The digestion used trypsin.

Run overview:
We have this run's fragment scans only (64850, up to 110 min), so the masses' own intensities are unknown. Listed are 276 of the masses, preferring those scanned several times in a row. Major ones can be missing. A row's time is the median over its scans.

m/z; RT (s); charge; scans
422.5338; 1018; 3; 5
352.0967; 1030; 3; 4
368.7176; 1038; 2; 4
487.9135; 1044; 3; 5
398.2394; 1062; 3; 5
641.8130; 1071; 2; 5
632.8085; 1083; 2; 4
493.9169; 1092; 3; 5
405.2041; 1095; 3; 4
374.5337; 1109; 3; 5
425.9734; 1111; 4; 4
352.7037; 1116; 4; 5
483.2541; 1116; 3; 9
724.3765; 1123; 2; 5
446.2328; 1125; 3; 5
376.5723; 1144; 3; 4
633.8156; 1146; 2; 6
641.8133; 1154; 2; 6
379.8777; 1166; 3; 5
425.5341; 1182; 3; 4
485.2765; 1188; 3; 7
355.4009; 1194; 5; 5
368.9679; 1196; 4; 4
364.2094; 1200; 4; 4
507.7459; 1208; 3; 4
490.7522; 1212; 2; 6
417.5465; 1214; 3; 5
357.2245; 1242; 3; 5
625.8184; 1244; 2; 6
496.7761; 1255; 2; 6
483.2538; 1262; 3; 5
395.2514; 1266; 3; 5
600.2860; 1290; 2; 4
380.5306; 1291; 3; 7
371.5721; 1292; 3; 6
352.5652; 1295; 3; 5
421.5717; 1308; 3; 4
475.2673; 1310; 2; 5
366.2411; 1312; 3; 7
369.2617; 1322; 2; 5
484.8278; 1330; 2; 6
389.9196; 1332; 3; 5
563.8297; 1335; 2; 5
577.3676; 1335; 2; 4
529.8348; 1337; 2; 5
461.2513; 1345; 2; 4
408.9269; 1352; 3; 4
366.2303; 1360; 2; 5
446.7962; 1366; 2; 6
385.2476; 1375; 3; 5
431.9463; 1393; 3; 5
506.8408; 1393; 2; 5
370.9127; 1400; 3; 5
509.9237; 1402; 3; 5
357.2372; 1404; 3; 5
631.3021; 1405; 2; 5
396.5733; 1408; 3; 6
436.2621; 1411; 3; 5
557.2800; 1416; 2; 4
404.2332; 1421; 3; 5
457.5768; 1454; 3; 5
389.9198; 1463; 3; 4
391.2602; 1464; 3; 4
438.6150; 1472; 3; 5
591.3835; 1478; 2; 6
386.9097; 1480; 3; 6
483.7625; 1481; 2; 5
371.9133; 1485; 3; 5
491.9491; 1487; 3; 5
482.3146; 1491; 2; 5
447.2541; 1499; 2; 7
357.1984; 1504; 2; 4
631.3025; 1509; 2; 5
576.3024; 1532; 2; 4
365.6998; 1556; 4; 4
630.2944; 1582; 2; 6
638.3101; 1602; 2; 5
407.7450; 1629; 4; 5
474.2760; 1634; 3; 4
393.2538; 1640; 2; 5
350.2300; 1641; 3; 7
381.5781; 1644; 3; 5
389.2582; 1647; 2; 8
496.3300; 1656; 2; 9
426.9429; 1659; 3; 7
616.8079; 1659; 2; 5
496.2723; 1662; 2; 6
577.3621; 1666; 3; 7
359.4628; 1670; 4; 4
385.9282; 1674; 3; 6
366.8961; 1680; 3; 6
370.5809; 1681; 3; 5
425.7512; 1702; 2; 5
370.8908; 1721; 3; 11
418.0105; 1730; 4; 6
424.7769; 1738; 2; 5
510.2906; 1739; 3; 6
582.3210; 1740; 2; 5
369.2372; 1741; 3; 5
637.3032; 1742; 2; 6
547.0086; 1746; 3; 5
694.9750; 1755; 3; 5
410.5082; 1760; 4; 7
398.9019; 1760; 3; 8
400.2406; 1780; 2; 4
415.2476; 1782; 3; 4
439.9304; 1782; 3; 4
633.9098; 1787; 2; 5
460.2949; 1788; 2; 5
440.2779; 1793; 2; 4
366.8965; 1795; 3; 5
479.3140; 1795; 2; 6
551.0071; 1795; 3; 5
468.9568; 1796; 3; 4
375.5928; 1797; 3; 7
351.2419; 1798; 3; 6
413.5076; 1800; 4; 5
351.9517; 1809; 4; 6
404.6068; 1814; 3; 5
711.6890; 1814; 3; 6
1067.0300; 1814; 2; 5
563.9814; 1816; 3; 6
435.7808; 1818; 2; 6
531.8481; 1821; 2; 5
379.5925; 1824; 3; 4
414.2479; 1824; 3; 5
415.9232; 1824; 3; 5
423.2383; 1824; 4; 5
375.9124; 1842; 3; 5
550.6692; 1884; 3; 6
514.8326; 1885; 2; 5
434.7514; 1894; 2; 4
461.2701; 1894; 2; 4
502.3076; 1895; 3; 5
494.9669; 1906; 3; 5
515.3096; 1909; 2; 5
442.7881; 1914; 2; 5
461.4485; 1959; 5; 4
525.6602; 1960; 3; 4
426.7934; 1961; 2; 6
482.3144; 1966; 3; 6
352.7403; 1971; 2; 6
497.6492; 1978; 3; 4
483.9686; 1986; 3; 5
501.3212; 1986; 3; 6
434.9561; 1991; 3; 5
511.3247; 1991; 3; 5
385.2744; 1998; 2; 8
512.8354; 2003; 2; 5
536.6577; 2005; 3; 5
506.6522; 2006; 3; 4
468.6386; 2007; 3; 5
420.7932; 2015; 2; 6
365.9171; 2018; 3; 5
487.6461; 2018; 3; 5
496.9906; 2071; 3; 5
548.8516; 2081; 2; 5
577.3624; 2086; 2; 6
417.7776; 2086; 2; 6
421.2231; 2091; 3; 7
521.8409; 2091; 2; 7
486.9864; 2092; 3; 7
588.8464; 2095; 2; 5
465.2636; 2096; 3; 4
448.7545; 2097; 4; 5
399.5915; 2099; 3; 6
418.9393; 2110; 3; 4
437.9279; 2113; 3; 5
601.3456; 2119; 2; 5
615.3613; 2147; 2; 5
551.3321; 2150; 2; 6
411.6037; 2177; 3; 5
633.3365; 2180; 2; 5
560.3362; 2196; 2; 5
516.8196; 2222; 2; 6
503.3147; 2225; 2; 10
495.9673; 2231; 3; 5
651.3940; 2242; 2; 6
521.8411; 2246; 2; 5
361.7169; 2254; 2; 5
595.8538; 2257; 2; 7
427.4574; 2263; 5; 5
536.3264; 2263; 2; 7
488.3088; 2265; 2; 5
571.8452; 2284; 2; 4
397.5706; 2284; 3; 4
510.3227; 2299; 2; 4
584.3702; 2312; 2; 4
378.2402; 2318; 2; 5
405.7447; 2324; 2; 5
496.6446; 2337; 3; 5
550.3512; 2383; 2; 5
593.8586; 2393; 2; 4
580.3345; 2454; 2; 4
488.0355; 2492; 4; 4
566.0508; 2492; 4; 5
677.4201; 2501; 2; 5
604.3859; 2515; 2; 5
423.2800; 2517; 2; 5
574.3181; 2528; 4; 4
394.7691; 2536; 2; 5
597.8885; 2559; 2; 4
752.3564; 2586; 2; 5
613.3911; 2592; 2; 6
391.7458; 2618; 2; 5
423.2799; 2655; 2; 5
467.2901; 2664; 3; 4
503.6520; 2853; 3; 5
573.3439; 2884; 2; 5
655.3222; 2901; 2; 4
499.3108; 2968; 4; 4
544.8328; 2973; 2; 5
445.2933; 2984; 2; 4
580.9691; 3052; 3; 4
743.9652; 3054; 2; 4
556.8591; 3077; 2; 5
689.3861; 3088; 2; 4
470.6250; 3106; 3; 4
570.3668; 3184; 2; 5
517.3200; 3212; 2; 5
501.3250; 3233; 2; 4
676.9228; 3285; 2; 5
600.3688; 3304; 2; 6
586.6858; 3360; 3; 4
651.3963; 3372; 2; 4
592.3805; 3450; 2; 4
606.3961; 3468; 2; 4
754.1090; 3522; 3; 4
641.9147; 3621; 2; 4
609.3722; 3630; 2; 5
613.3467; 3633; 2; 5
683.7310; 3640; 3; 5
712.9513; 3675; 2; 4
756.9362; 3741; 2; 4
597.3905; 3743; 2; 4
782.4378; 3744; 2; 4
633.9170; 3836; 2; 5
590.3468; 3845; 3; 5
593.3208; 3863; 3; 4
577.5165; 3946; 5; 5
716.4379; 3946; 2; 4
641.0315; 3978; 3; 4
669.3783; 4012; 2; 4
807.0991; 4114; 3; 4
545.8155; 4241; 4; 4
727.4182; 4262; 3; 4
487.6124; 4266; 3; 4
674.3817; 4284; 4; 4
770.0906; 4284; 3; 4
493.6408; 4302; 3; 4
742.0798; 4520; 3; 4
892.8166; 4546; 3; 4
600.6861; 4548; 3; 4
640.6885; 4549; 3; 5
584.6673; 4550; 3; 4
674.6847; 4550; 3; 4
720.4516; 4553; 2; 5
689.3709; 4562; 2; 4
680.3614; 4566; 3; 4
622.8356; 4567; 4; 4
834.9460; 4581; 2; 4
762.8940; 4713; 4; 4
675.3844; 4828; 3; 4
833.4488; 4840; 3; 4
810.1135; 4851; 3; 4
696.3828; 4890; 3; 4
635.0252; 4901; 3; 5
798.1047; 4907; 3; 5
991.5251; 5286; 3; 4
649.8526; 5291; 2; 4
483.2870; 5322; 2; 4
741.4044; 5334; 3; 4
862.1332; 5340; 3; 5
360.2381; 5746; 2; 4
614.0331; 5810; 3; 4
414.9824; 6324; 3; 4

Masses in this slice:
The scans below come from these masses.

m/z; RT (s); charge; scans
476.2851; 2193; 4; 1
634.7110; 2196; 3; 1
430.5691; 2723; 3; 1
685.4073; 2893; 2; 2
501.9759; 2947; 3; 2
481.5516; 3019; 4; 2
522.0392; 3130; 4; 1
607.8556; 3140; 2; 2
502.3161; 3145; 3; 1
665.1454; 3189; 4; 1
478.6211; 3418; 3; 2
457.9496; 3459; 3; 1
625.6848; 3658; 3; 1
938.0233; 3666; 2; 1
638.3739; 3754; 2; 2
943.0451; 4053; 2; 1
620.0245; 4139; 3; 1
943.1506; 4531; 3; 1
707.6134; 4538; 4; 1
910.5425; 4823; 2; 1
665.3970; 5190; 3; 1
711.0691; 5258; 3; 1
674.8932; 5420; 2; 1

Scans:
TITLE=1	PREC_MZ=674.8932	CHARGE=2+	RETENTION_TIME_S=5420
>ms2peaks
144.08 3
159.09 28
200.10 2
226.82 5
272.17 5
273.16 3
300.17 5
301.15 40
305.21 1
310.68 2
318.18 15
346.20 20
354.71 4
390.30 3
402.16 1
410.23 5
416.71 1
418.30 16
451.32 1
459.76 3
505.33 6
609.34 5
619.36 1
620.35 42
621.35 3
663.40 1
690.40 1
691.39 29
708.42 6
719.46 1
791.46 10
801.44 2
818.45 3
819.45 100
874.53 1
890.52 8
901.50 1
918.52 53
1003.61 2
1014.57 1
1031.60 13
Best match: [TMTpro]-ISDAQVIWI
Confidence in the match: 99%
Labelled peaks: 159.09 [imm. W], 200.10 [int(AQ)], 300.17 [y2-H2O], 305.21 [whole tag], 318.18 [y2], 390.30 [a1], 402.16 [int(SDAQ)], 418.30 [b1], 505.33 [b2], 620.35 [b3], 663.40 [a4], 691.39 [b4], 791.46 [a5], 801.44 [b5-H2O], 819.45 [b5], 890.52 [a6], 901.50 [b6-NH3], 918.52 [b6], 1003.61 [a7], 1014.57 [b7-NH3], 1031.60 [b7]

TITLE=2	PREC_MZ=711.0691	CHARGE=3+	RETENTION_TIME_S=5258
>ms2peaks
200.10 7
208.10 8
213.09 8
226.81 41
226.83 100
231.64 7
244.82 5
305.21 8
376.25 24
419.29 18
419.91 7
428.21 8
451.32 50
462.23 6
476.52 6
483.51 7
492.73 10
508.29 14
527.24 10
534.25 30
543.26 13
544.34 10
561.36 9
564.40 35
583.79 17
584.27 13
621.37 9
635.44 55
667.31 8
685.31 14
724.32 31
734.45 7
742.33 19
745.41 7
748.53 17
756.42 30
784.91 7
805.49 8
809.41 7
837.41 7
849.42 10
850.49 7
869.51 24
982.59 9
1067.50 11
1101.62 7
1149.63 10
Best match: [TMTpro]-AC[Trioxidation]GTGLETVAQIALK[TMTpro]
Confidence in the match: 90%
Labelled peaks: 305.21 [whole tag], 376.25 [b1], 451.32 [y1], 527.24 [b2], 564.40 [y2], 635.44 [y3], 685.31 [b4], 724.32 [b5-H2O], 742.33 [b5], 748.53 [y4], 837.41 [b6-H2O], 1067.50 [b8-H2O]

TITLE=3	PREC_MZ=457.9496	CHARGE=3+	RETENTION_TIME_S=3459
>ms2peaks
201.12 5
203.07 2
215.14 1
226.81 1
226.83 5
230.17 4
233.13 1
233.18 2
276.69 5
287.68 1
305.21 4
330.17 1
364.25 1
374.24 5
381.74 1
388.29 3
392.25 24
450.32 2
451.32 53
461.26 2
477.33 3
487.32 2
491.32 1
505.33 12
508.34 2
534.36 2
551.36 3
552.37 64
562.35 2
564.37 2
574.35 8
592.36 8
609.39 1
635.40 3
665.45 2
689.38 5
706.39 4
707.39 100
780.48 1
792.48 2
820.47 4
Best match: [TMTpro]-SLSDITK[TMTpro]
Confidence in the match: 99%
Labelled peaks: 201.12 [int(LS)], 203.07 [int(SD)], 215.14 [int(IT)], 276.69 [y2²⁺], 305.21 [whole tag], 330.17 [int(DIT)], 364.25 [a1], 381.74 [y4-H2O²⁺], 392.25 [b1], 451.32 [y1], 477.33 [a2], 487.32 [b2-H2O], 505.33 [b2], 534.36 [y2-H2O], 552.37 [y2], 564.37 [a3], 574.35 [b3-H2O], 592.36 [b3], 665.45 [y3], 689.38 [b4-H2O], 707.39 [b4], 780.48 [y4], 792.48 [a5], 820.47 [b5]

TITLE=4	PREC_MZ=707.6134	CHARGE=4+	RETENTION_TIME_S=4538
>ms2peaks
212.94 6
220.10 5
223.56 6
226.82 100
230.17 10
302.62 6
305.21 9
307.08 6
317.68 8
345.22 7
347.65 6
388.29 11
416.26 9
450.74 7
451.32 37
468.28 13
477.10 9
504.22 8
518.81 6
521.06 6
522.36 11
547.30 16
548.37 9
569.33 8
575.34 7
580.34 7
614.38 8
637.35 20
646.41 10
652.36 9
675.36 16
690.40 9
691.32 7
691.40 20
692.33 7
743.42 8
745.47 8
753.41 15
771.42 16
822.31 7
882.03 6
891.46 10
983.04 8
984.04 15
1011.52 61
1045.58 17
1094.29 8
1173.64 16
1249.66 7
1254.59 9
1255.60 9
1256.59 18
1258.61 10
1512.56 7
Best match: [TMTpro]-YTTTFENADGIHQGTLVQMAGLR
Confidence in the match: 90%
Labelled peaks: 305.21 [whole tag], 345.22 [y3], 416.26 [y4], 468.28 [b1], 547.30 [y5], 569.33 [b2], 652.36 [b3-H2O], 675.36 [y6], 753.41 [b4-H2O], 771.42 [b4], 1045.58 [y10], 1173.64 [y11]

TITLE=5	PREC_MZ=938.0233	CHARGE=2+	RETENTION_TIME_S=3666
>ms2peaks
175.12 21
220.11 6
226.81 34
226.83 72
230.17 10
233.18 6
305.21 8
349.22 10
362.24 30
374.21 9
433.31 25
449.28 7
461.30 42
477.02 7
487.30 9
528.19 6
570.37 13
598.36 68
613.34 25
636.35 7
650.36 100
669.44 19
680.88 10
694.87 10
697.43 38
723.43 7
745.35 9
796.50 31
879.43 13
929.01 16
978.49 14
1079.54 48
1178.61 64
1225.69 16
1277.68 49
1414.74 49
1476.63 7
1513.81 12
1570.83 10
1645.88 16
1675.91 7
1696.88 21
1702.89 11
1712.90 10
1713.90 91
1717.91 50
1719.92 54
Best match: [TMTpro]-GVHVVTVNDYLAQR
Confidence in the match: 99%
Labelled peaks: 175.12 [y1], 305.21 [whole tag], 362.24 [b1], 374.21 [y3], 433.31 [a2], 461.30 [b2], 487.30 [y4], 570.37 [a3], 598.36 [b3], 613.34 [b9²⁺], 650.36 [y5], 669.44 [a4], 694.87 [b10²⁺], 697.43 [b4], 796.50 [b5], 879.43 [y7], 929.01 [precursor-H2O²⁺], 978.49 [y8], 1079.54 [y9], 1178.61 [y10], 1225.69 [b9], 1277.68 [y11], 1414.74 [y12], 1513.81 [y13]

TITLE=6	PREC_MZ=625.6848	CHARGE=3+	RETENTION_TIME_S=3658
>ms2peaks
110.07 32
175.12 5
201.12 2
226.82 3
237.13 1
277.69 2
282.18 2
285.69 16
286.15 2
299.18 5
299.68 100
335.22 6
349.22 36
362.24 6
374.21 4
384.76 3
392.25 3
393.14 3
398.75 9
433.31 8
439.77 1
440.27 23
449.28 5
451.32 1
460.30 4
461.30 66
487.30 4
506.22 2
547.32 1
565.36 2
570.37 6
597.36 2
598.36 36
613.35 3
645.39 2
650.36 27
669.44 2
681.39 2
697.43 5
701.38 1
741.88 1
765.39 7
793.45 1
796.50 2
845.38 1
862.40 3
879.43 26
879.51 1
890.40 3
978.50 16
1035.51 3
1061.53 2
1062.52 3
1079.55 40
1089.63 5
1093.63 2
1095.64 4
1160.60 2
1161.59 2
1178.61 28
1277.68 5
Same neutral mass as scan 5, at another charge and at about the same time. Recurring here: scan 5's y3, y4, y5, y7, y8, y9, y10 and y11.
Best match: [TMTpro]-GVHVVTVNDYLAQR
Confidence in the match: 99%
Labelled peaks: 110.07 [imm. H], 175.12 [y1], 201.12 [int(VT)], 237.13 [int(VH)], 286.15 [y2-NH3], 299.68 [b3²⁺], 349.22 [b4²⁺], 362.24 [b1], 374.21 [y3], 393.14 [int(NDY)], 398.75 [b5²⁺], 433.31 [a2], 440.27 [b6-H2O²⁺], 449.28 [b6²⁺], 461.30 [b2], 487.30 [y4], 506.22 [int(NDYL)], 547.32 [b8-NH3²⁺], 570.37 [a3], 598.36 [b3], 613.35 [b9²⁺], 650.36 [y5], 669.44 [a4], 697.43 [b4], 765.39 [y6], 796.50 [b5], 862.40 [y7-NH3], 879.43 [y7], 978.50 [y8], 1061.53 [y9-H2O], 1062.52 [y9-NH3], 1079.55 [y9], 1093.63 [b8-NH3], 1160.60 [y10-H2O], 1161.59 [y10-NH3], 1178.61 [y10], 1277.68 [y11]

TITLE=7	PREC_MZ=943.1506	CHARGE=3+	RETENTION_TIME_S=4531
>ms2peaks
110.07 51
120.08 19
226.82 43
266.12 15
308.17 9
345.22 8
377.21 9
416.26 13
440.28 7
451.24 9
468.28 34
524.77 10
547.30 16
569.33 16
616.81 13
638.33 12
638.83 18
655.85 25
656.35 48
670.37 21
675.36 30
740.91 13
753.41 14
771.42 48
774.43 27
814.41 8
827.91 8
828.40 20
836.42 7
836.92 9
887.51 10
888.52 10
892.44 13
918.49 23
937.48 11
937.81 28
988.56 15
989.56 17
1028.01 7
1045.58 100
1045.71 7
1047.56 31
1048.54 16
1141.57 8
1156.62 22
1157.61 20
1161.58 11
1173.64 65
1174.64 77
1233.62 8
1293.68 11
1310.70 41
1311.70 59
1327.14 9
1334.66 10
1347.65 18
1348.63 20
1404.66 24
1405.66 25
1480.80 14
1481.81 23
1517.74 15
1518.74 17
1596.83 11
The same neutral mass as scan 4, at another charge and at about the same time. Shared peaks include scan 4's b2, b4, y3, y4, y5, y6, y10 and y11.
Best match: [TMTpro]-YTTTFENADGIHQGTLVQMAGLR
Confidence in the match: 99%
Labelled peaks: 110.07 [imm. H], 120.08 [imm. F], 266.12 [int(HQ)], 308.17 [int(GIH)], 345.22 [y3], 416.26 [y4], 440.28 [a1], 468.28 [b1], 547.30 [y5], 569.33 [b2], 655.85 [y12²⁺], 670.37 [b3], 675.36 [y6], 740.91 [y14²⁺], 753.41 [b4-H2O], 771.42 [b4], 774.43 [y7], 827.91 [b12²⁺], 887.51 [y8], 888.52 [y8 iso1], 918.49 [b5], 937.48 [precursor-NH3³⁺], 937.81 [precursor-NH3³⁺ iso1], 988.56 [y9], 989.56 [y9 iso1], 1045.58 [y10], 1156.62 [y11-NH3], 1161.58 [b7], 1173.64 [y11], 1174.64 [y11 iso1], 1293.68 [y12-NH3], 1310.70 [y12], 1311.70 [y12 iso1], 1404.66 [b10], 1405.66 [b10 iso1], 1480.80 [y14], 1481.81 [y14 iso1], 1517.74 [b11], 1518.74 [b11 iso1]

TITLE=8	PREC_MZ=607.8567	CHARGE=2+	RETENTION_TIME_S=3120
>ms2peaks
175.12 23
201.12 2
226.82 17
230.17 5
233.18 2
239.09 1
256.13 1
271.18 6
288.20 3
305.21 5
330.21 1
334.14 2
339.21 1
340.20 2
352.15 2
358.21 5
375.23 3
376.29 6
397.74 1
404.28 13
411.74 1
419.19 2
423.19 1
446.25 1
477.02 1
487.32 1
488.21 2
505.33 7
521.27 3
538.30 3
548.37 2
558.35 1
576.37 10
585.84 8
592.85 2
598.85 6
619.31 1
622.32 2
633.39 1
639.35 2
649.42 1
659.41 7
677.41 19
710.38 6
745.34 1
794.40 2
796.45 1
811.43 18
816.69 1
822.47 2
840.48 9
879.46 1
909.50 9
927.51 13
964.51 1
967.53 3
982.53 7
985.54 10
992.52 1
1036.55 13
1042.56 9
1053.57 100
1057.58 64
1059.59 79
Best match: [TMTpro]-VTATYSLR
Confidence in the match: 99%
Labelled peaks: 175.12 [y1], 271.18 [y2-NH3], 288.20 [y2], 305.21 [whole tag], 334.14 [int(TYS-H2O)], 352.15 [int(TYS)], 358.21 [y3-NH3], 375.23 [y3], 376.29 [a1], 404.28 [b1], 423.19 [int(ATYS)], 487.32 [b2-H2O], 505.33 [b2], 521.27 [y4-NH3], 538.30 [y4], 548.37 [a3], 558.35 [b3-H2O], 576.37 [b3], 598.85 [precursor-H2O²⁺], 622.32 [y5-NH3], 639.35 [y5], 649.42 [a4], 659.41 [b4-H2O], 677.41 [b4], 710.38 [y6], 794.40 [y7-NH3], 811.43 [y7], 822.47 [b5-H2O], 840.48 [b5], 909.50 [b6-H2O], 927.51 [b6]

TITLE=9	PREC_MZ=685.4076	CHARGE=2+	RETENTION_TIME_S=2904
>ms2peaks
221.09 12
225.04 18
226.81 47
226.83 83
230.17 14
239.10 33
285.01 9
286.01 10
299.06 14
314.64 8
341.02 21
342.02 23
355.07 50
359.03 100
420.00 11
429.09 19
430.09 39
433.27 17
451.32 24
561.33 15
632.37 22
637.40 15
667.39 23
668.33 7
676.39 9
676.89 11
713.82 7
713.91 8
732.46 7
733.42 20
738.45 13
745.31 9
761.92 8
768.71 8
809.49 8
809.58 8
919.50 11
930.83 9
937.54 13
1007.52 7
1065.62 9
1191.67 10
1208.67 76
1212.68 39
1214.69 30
Best match: unidentified

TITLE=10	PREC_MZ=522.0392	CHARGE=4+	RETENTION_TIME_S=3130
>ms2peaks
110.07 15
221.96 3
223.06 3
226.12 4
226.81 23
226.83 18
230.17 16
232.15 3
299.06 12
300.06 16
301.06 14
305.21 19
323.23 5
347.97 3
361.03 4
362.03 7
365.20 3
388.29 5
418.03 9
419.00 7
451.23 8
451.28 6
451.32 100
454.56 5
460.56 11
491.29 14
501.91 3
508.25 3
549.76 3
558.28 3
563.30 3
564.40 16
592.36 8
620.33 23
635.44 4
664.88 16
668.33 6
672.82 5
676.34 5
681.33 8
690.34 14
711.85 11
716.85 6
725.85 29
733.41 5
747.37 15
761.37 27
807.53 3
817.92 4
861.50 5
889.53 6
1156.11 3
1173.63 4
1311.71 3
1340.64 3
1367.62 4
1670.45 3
Best match: [TMTpro]-WEHSDRYTAAIK[TMTpro]
Confidence in the match: 99%
Labelled peaks: 110.07 [imm. H], 305.21 [whole tag], 451.32 [y1], 460.56 [b8³⁺], 491.29 [b1], 549.76 [b6-NH3²⁺], 558.28 [b6²⁺], 564.40 [y2], 620.33 [b2], 635.44 [y3], 664.88 [y9²⁺], 681.33 [b8-H2O²⁺], 690.34 [b8²⁺], 716.85 [b9-H2O²⁺], 725.85 [b9²⁺], 733.41 [y10²⁺], 761.37 [b10²⁺], 807.53 [y5], 817.92 [b11²⁺], 1311.71 [y9-NH3]

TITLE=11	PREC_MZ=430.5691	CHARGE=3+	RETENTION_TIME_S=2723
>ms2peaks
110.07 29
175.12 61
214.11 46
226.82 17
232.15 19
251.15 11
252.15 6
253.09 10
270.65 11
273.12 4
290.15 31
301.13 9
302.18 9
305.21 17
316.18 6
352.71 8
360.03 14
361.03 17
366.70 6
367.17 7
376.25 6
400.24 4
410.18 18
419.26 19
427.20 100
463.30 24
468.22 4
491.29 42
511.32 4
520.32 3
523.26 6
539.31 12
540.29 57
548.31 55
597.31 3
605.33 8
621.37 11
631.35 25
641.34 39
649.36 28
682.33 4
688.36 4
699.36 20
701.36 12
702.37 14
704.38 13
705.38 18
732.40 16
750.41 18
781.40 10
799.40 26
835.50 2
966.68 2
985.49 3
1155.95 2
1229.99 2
Best match: [TMTpro]-WGTTLHDR
Confidence in the match: 99%
Labelled peaks: 110.07 [imm. H], 175.12 [y1], 214.11 [y3²⁺], 251.15 [int(LH)], 253.09 [int(HD)], 270.65 [y4²⁺], 273.12 [y2-NH3], 290.15 [y2], 305.21 [whole tag], 410.18 [y3-NH3], 427.20 [y3], 463.30 [a1], 491.29 [b1], 520.32 [a2], 523.26 [y4-NH3], 540.29 [y4], 548.31 [b2], 621.37 [a3], 631.35 [b3-H2O], 641.34 [y5], 649.36 [b3], 732.40 [b4-H2O], 750.41 [b4], 781.40 [y7-H2O], 799.40 [y7]

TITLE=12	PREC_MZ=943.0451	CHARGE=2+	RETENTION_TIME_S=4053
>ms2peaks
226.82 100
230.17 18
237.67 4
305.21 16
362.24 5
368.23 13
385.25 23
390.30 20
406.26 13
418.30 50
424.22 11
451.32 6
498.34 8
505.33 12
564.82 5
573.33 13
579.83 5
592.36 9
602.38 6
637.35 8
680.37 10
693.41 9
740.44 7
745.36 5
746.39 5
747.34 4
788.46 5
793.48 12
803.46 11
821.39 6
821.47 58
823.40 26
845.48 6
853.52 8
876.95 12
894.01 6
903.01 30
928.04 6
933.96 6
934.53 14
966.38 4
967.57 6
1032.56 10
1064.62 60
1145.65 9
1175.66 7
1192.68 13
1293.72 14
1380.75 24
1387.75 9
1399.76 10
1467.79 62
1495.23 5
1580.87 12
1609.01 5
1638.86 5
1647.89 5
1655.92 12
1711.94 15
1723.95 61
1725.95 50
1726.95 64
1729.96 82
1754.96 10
Best match: [TMTpro]-LSSTQPNLQNIPIR
Confidence in the match: 99%
Labelled peaks: 305.21 [whole tag], 368.23 [y3-NH3], 385.25 [y3], 390.30 [a1], 418.30 [b1], 498.34 [y4], 505.33 [b2], 592.36 [b3], 680.37 [int(PNLQNI)], 693.41 [b4], 740.44 [y6], 793.48 [a5], 803.46 [b5-H2O], 821.47 [b5], 853.52 [y7], 934.53 [precursor-NH3²⁺], 967.57 [y8], 1032.56 [b7], 1064.62 [y9], 1145.65 [b8], 1175.66 [y10-NH3], 1192.68 [y10], 1293.72 [y11], 1380.75 [y12], 1387.75 [b10], 1467.79 [y13], 1580.87 [b12-NH3]

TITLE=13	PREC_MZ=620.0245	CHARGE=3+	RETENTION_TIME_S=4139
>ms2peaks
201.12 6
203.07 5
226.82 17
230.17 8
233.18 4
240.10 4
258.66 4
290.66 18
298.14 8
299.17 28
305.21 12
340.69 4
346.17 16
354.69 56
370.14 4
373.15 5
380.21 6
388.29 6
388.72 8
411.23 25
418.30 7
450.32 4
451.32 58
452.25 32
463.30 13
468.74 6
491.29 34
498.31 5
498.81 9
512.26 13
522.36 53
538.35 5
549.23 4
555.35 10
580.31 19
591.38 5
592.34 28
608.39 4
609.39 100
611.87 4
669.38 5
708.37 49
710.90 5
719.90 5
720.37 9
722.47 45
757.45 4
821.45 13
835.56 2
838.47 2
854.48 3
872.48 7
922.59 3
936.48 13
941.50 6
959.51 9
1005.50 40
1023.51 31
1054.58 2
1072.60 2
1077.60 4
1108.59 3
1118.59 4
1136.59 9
Best match: [TMTpro]-M[Oxidation]QQLDSIISAK[TMTpro]
Confidence in the match: 99%
Labelled peaks: 201.12 [int(SI)], 203.07 [int(DS)], 305.21 [whole tag], 451.32 [y1], 452.25 [b1], 522.36 [y2], 580.31 [b2], 591.38 [y3-H2O], 609.39 [y3], 708.37 [b3], 722.47 [y4], 757.45 [b4-CH4SO], 821.45 [b4], 835.56 [y5], 872.48 [b5-CH4SO], 922.59 [y6], 936.48 [b5], 959.51 [b6-CH4SO], 1005.50 [b6-H2O], 1023.51 [b6], 1072.60 [b7-CH4SO], 1108.59 [a7], 1118.59 [b7-H2O], 1136.59 [b7]

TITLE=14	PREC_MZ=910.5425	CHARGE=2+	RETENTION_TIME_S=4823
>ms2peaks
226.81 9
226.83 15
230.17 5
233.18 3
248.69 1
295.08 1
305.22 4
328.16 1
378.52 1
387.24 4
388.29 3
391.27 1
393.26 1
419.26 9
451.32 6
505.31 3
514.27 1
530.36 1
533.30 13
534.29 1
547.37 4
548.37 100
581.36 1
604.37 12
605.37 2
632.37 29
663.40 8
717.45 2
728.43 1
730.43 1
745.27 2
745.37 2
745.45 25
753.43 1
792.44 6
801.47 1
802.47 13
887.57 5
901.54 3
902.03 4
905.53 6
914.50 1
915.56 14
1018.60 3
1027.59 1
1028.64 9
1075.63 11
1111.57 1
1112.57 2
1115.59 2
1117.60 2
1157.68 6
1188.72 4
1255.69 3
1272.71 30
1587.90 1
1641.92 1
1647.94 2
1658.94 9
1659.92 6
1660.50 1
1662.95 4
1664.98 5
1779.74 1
Best match: [TMTpro]-NNVIGLLEDPK[TMTpro]
Confidence in the match: 99%
Labelled peaks: 305.22 [whole tag], 391.27 [a1], 419.26 [b1], 451.32 [y1], 505.31 [a2], 530.36 [y2-H2O], 533.30 [b2], 548.37 [y2], 604.37 [a3], 632.37 [b3], 663.40 [y3], 717.45 [a4], 728.43 [b4-NH3], 745.45 [b4], 792.44 [y4], 802.47 [b5], 887.57 [a6], 901.54 [precursor-H2O²⁺], 902.03 [precursor-NH3²⁺], 905.53 [y5], 915.56 [b6], 1018.60 [y6], 1028.64 [b7], 1075.63 [y7], 1157.68 [b8], 1188.72 [y8], 1255.69 [b9-NH3], 1272.71 [b9]

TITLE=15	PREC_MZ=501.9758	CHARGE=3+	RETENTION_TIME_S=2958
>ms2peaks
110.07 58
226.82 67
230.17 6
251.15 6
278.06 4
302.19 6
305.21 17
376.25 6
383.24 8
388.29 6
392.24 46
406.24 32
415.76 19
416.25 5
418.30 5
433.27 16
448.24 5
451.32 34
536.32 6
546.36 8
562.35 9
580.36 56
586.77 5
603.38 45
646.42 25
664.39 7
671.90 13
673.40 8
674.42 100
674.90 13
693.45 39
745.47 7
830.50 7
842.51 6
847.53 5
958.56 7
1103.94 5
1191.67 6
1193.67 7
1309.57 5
Best match: [TMTpro]-QLGAHLEK[TMTpro]
Confidence in the match: 99%
Labelled peaks: 110.07 [imm. H], 251.15 [int(HL)], 305.21 [whole tag], 406.24 [b5²⁺], 415.76 [y4²⁺], 433.27 [b1], 451.32 [y1], 546.36 [b2], 562.35 [y2-H2O], 580.36 [y2], 603.38 [b3], 646.42 [a4], 674.42 [b4], 693.45 [y3], 830.50 [y4], 958.56 [y6]

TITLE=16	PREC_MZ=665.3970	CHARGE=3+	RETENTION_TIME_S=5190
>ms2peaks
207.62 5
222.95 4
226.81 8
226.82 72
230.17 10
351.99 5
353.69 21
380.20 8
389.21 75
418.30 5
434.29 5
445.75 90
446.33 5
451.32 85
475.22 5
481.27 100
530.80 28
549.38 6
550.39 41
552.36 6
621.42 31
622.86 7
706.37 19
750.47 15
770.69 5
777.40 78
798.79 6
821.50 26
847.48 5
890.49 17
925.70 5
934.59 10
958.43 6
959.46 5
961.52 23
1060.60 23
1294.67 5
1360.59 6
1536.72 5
Best match: [TMTpro]-SNAEALAVIAEAVK[TMTpro]
Confidence in the match: 99%
Labelled peaks: 434.29 [y1-NH3], 451.32 [y1], 550.39 [y2], 621.42 [y3], 706.37 [b4], 750.47 [y4], 777.40 [b5], 821.50 [y5], 890.49 [b6], 934.59 [y6], 961.52 [b7], 1060.60 [b8]

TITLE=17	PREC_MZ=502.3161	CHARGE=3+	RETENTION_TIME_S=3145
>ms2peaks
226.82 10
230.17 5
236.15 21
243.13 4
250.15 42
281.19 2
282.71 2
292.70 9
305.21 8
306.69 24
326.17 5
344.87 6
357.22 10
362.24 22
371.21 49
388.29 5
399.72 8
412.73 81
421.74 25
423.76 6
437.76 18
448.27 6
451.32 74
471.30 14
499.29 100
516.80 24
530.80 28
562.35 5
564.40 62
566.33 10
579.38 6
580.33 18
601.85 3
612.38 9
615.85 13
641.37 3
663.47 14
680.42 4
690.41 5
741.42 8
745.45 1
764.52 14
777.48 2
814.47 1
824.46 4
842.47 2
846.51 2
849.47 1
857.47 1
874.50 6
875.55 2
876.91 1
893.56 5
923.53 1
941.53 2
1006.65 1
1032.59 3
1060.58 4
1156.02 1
Best match: [TMTpro]-GHLETVIK[TMTpro]
Confidence in the match: 99%
Labelled peaks: 243.13 [int(LE)], 250.15 [b2²⁺], 282.71 [y2²⁺], 305.21 [whole tag], 306.69 [b3²⁺], 362.24 [b1], 371.21 [b4²⁺], 412.73 [b5-H2O²⁺], 421.74 [b5²⁺], 451.32 [y1], 471.30 [a2], 499.29 [b2], 564.40 [y2], 612.38 [b3], 663.47 [y3], 741.42 [b4], 764.52 [y4], 814.47 [a5], 824.46 [b5-H2O], 842.47 [b5], 875.55 [y5-H2O], 893.56 [y5], 923.53 [b6-H2O], 941.53 [b6], 1006.65 [y6]
Apparently also in the isolation window: [TMTpro]-RVEGQWVAPTQK[TMTpro]/4 at m/z 502.55, with 579.38 [y2], 680.42 [y3], 777.48 [y4], 874.50 [b5], 1060.58 [b6]

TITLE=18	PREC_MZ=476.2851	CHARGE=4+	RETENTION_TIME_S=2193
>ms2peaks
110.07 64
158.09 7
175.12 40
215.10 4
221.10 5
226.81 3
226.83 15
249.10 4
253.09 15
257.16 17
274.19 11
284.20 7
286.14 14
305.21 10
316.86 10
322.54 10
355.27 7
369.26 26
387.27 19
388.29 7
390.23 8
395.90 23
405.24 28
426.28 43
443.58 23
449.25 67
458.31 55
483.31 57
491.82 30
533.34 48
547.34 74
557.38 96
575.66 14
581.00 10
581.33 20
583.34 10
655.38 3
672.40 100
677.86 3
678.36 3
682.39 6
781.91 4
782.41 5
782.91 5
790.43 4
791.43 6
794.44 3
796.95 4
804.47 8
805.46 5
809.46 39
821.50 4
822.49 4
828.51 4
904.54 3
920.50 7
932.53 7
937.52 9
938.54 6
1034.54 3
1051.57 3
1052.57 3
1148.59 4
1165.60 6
Best match: [TMTpro]-K[TMTpro]NNQHDVAIVR
Confidence in the match: 99%
Labelled peaks: 110.07 [imm. H], 158.09 [y1-NH3], 175.12 [y1], 215.10 [int(DV)], 253.09 [int(HD)], 257.16 [y2-NH3], 274.19 [y2], 284.20 [int(VAI)], 286.14 [int(DVA)], 305.21 [whole tag], 369.26 [b1²⁺], 387.27 [y3], 405.24 [y7²⁺], 426.28 [b2²⁺], 449.25 [b6³⁺], 458.31 [y4], 483.31 [b3²⁺], 547.34 [b4²⁺], 557.38 [y5], 655.38 [y6-NH3], 672.40 [y6], 809.46 [y7], 920.50 [y8-NH3], 937.52 [y8], 1034.54 [y9-NH3], 1051.57 [y9], 1052.57 [y9 iso1], 1148.59 [y10-NH3], 1165.60 [y10]

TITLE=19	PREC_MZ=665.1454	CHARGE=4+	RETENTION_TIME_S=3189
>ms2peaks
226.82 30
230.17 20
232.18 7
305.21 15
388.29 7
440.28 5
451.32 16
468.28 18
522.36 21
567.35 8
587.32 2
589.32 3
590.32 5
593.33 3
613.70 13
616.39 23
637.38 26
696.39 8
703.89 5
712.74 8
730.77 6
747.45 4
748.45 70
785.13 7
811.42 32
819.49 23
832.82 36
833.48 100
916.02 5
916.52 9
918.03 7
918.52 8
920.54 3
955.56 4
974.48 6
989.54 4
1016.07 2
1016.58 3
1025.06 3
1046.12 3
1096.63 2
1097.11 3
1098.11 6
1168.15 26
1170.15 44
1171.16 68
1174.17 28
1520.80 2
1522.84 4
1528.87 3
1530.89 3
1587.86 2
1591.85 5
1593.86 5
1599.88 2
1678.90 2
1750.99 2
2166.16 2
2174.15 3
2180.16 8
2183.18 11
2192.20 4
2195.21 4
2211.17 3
Best match: [TMTpro]-YVEDYK[TMTpro]K[TMTpro]APEAK[TMTpro]
Confidence in the match: 99%
Labelled peaks: 305.21 [whole tag], 440.28 [a1], 451.32 [y1], 468.28 [b1], 522.36 [y2], 567.35 [b2], 613.70 [b7³⁺], 616.39 [y8³⁺], 637.38 [b8³⁺], 696.39 [b3], 703.89 [b6²⁺], 712.74 [b10³⁺], 730.77 [y11³⁺], 748.45 [y4], 811.42 [b4], 819.49 [y5], 955.56 [b8²⁺], 974.48 [b5], 1046.12 [y10²⁺]

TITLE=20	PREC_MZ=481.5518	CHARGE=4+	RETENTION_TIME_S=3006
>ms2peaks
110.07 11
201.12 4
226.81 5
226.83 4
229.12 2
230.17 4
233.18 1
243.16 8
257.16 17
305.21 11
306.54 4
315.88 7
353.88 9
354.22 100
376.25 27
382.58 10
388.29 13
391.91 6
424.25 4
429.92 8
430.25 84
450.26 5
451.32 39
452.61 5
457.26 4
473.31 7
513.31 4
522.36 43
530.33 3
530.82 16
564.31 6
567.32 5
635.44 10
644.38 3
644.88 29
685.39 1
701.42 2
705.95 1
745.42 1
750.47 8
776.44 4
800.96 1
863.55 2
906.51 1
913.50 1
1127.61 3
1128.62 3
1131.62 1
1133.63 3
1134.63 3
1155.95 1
Best match: [TMTpro]-AHK[TMTpro]DLDLAK[TMTpro]
Confidence in the match: 99%
Labelled peaks: 110.07 [imm. H], 201.12 [int(DL-CO)], 229.12 [int(DL)], 257.16 [b2²⁺], 305.21 [whole tag], 315.88 [b3³⁺], 354.22 [b4³⁺], 376.25 [b1], 391.91 [b5³⁺], 430.25 [b6³⁺], 451.32 [y1], 473.31 [b3²⁺], 513.31 [b2], 522.36 [y2], 530.82 [b4²⁺], 635.44 [y3], 644.88 [b6²⁺], 685.39 [int(HK[TMTpro]D)], 701.42 [b7²⁺], 705.95 [y7²⁺], 750.47 [y4], 776.44 [int(K[TMTpro]DLD)], 863.55 [y5]

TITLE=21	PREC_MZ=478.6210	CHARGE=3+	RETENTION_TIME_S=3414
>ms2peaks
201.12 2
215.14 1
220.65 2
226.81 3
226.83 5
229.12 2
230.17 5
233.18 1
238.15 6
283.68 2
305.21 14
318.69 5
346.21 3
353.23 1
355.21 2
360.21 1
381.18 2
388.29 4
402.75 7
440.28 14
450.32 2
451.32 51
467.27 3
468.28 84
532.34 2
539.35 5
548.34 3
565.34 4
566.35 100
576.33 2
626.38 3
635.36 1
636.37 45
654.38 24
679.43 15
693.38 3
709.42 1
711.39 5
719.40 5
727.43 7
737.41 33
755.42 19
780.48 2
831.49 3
Best match: [TMTpro]-YVSTLDK[TMTpro]
Confidence in the match: 98%
Labelled peaks: 201.12 [int(LD-CO)], 215.14 [int(TL)], 229.12 [int(LD)], 283.68 [y2²⁺], 305.21 [whole tag], 440.28 [a1], 451.32 [y1], 468.28 [b1], 539.35 [a2], 548.34 [y2-H2O], 566.35 [y2], 626.38 [a3], 636.37 [b3-H2O], 654.38 [b3], 679.43 [y3], 727.43 [a4], 737.41 [b4-H2O], 755.42 [b4], 780.48 [y4]

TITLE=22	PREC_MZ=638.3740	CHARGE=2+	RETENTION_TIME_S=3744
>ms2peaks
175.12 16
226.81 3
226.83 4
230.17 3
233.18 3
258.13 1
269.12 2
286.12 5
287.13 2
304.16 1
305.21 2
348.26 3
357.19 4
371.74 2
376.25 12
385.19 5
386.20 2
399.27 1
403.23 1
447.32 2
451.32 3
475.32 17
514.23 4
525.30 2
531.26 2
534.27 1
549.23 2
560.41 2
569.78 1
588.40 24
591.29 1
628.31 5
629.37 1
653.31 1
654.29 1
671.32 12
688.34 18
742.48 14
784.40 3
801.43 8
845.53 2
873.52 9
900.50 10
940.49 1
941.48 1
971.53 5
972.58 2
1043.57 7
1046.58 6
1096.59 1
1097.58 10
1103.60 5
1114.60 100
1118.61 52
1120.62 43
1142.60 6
Best match: [TMTpro]-AVLPGMVER
Confidence in the match: 99%
Labelled peaks: 175.12 [y1], 286.12 [int(PGM)], 287.13 [y2-NH3], 304.16 [y2], 305.21 [whole tag], 348.26 [a1], 376.25 [b1], 385.19 [int(PGMV)], 386.20 [y3-NH3], 403.23 [y3], 447.32 [a2], 475.32 [b2], 514.23 [int(PGMVE)], 534.27 [y4], 560.41 [a3], 588.40 [b3], 591.29 [y5], 629.37 [precursor-H2O²⁺], 671.32 [y6-NH3], 688.34 [y6], 742.48 [b5], 784.40 [y7-NH3], 801.43 [y7], 845.53 [a6], 873.52 [b6], 900.50 [y8], 972.58 [b7]

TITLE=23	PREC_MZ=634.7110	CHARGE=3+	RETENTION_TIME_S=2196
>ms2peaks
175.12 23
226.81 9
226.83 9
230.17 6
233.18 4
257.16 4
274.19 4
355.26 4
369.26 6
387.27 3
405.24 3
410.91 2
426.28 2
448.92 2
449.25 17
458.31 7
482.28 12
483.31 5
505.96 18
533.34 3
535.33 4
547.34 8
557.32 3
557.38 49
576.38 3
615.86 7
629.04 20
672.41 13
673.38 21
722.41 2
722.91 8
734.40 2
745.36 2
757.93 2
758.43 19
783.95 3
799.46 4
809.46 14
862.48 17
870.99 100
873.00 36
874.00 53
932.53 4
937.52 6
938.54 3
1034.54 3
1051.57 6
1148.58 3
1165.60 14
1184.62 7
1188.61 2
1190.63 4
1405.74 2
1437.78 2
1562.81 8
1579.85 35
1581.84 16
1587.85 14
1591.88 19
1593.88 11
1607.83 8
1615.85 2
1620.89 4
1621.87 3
Same neutral mass as scan 18, in a different charge state and at about the same time. The peaks in common include scan 18's y4, y5, y6, y7, y7²⁺, y8, y9 and y10.
Best match: [TMTpro]-K[TMTpro]NNQHDVAIVR
Confidence in the match: 99%
Labelled peaks: 175.12 [y1], 257.16 [y2-NH3], 274.19 [y2], 369.26 [b1²⁺], 387.27 [y3], 405.24 [y7²⁺], 426.28 [b2²⁺], 458.31 [y4], 483.31 [b3²⁺], 547.34 [b4²⁺], 557.38 [y5], 615.86 [b5²⁺], 629.04 [precursor-NH3³⁺], 672.41 [y6], 673.38 [b6²⁺], 722.91 [b7²⁺], 758.43 [b8²⁺], 809.46 [y7], 937.52 [y8], 1034.54 [y9-NH3], 1051.57 [y9], 1148.58 [y10-NH3], 1165.60 [y10]

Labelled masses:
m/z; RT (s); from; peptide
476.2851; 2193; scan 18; [TMTpro]-K[TMTpro]NNQHDVAIVR
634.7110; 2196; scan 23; [TMTpro]-K[TMTpro]NNQHDVAIVR
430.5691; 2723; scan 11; [TMTpro]-WGTTLHDR
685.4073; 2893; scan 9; unknown
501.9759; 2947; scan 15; [TMTpro]-QLGAHLEK[TMTpro]
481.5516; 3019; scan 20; [TMTpro]-AHK[TMTpro]DLDLAK[TMTpro]
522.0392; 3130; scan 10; [TMTpro]-WEHSDRYTAAIK[TMTpro]
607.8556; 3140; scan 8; [TMTpro]-VTATYSLR
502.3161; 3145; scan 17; [TMTpro]-GHLETVIK[TMTpro]
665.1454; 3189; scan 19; [TMTpro]-YVEDYK[TMTpro]K[TMTpro]APEAK[TMTpro]
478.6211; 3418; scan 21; [TMTpro]-YVSTLDK[TMTpro]
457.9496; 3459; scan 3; [TMTpro]-SLSDITK[TMTpro]
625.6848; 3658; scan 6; [TMTpro]-GVHVVTVNDYLAQR
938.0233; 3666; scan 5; [TMTpro]-GVHVVTVNDYLAQR
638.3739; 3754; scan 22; [TMTpro]-AVLPGMVER
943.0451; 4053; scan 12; [TMTpro]-LSSTQPNLQNIPIR
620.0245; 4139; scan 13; [TMTpro]-M[Oxidation]QQLDSIISAK[TMTpro]
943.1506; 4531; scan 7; [TMTpro]-YTTTFENADGIHQGTLVQMAGLR
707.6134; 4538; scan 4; [TMTpro]-YTTTFENADGIHQGTLVQMAGLR
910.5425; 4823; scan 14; [TMTpro]-NNVIGLLEDPK[TMTpro]
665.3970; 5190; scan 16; [TMTpro]-SNAEALAVIAEAVK[TMTpro]
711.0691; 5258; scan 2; [TMTpro]-AC[Trioxidation]GTGLETVAQIALK[TMTpro]
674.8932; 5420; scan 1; [TMTpro]-ISDAQVIWI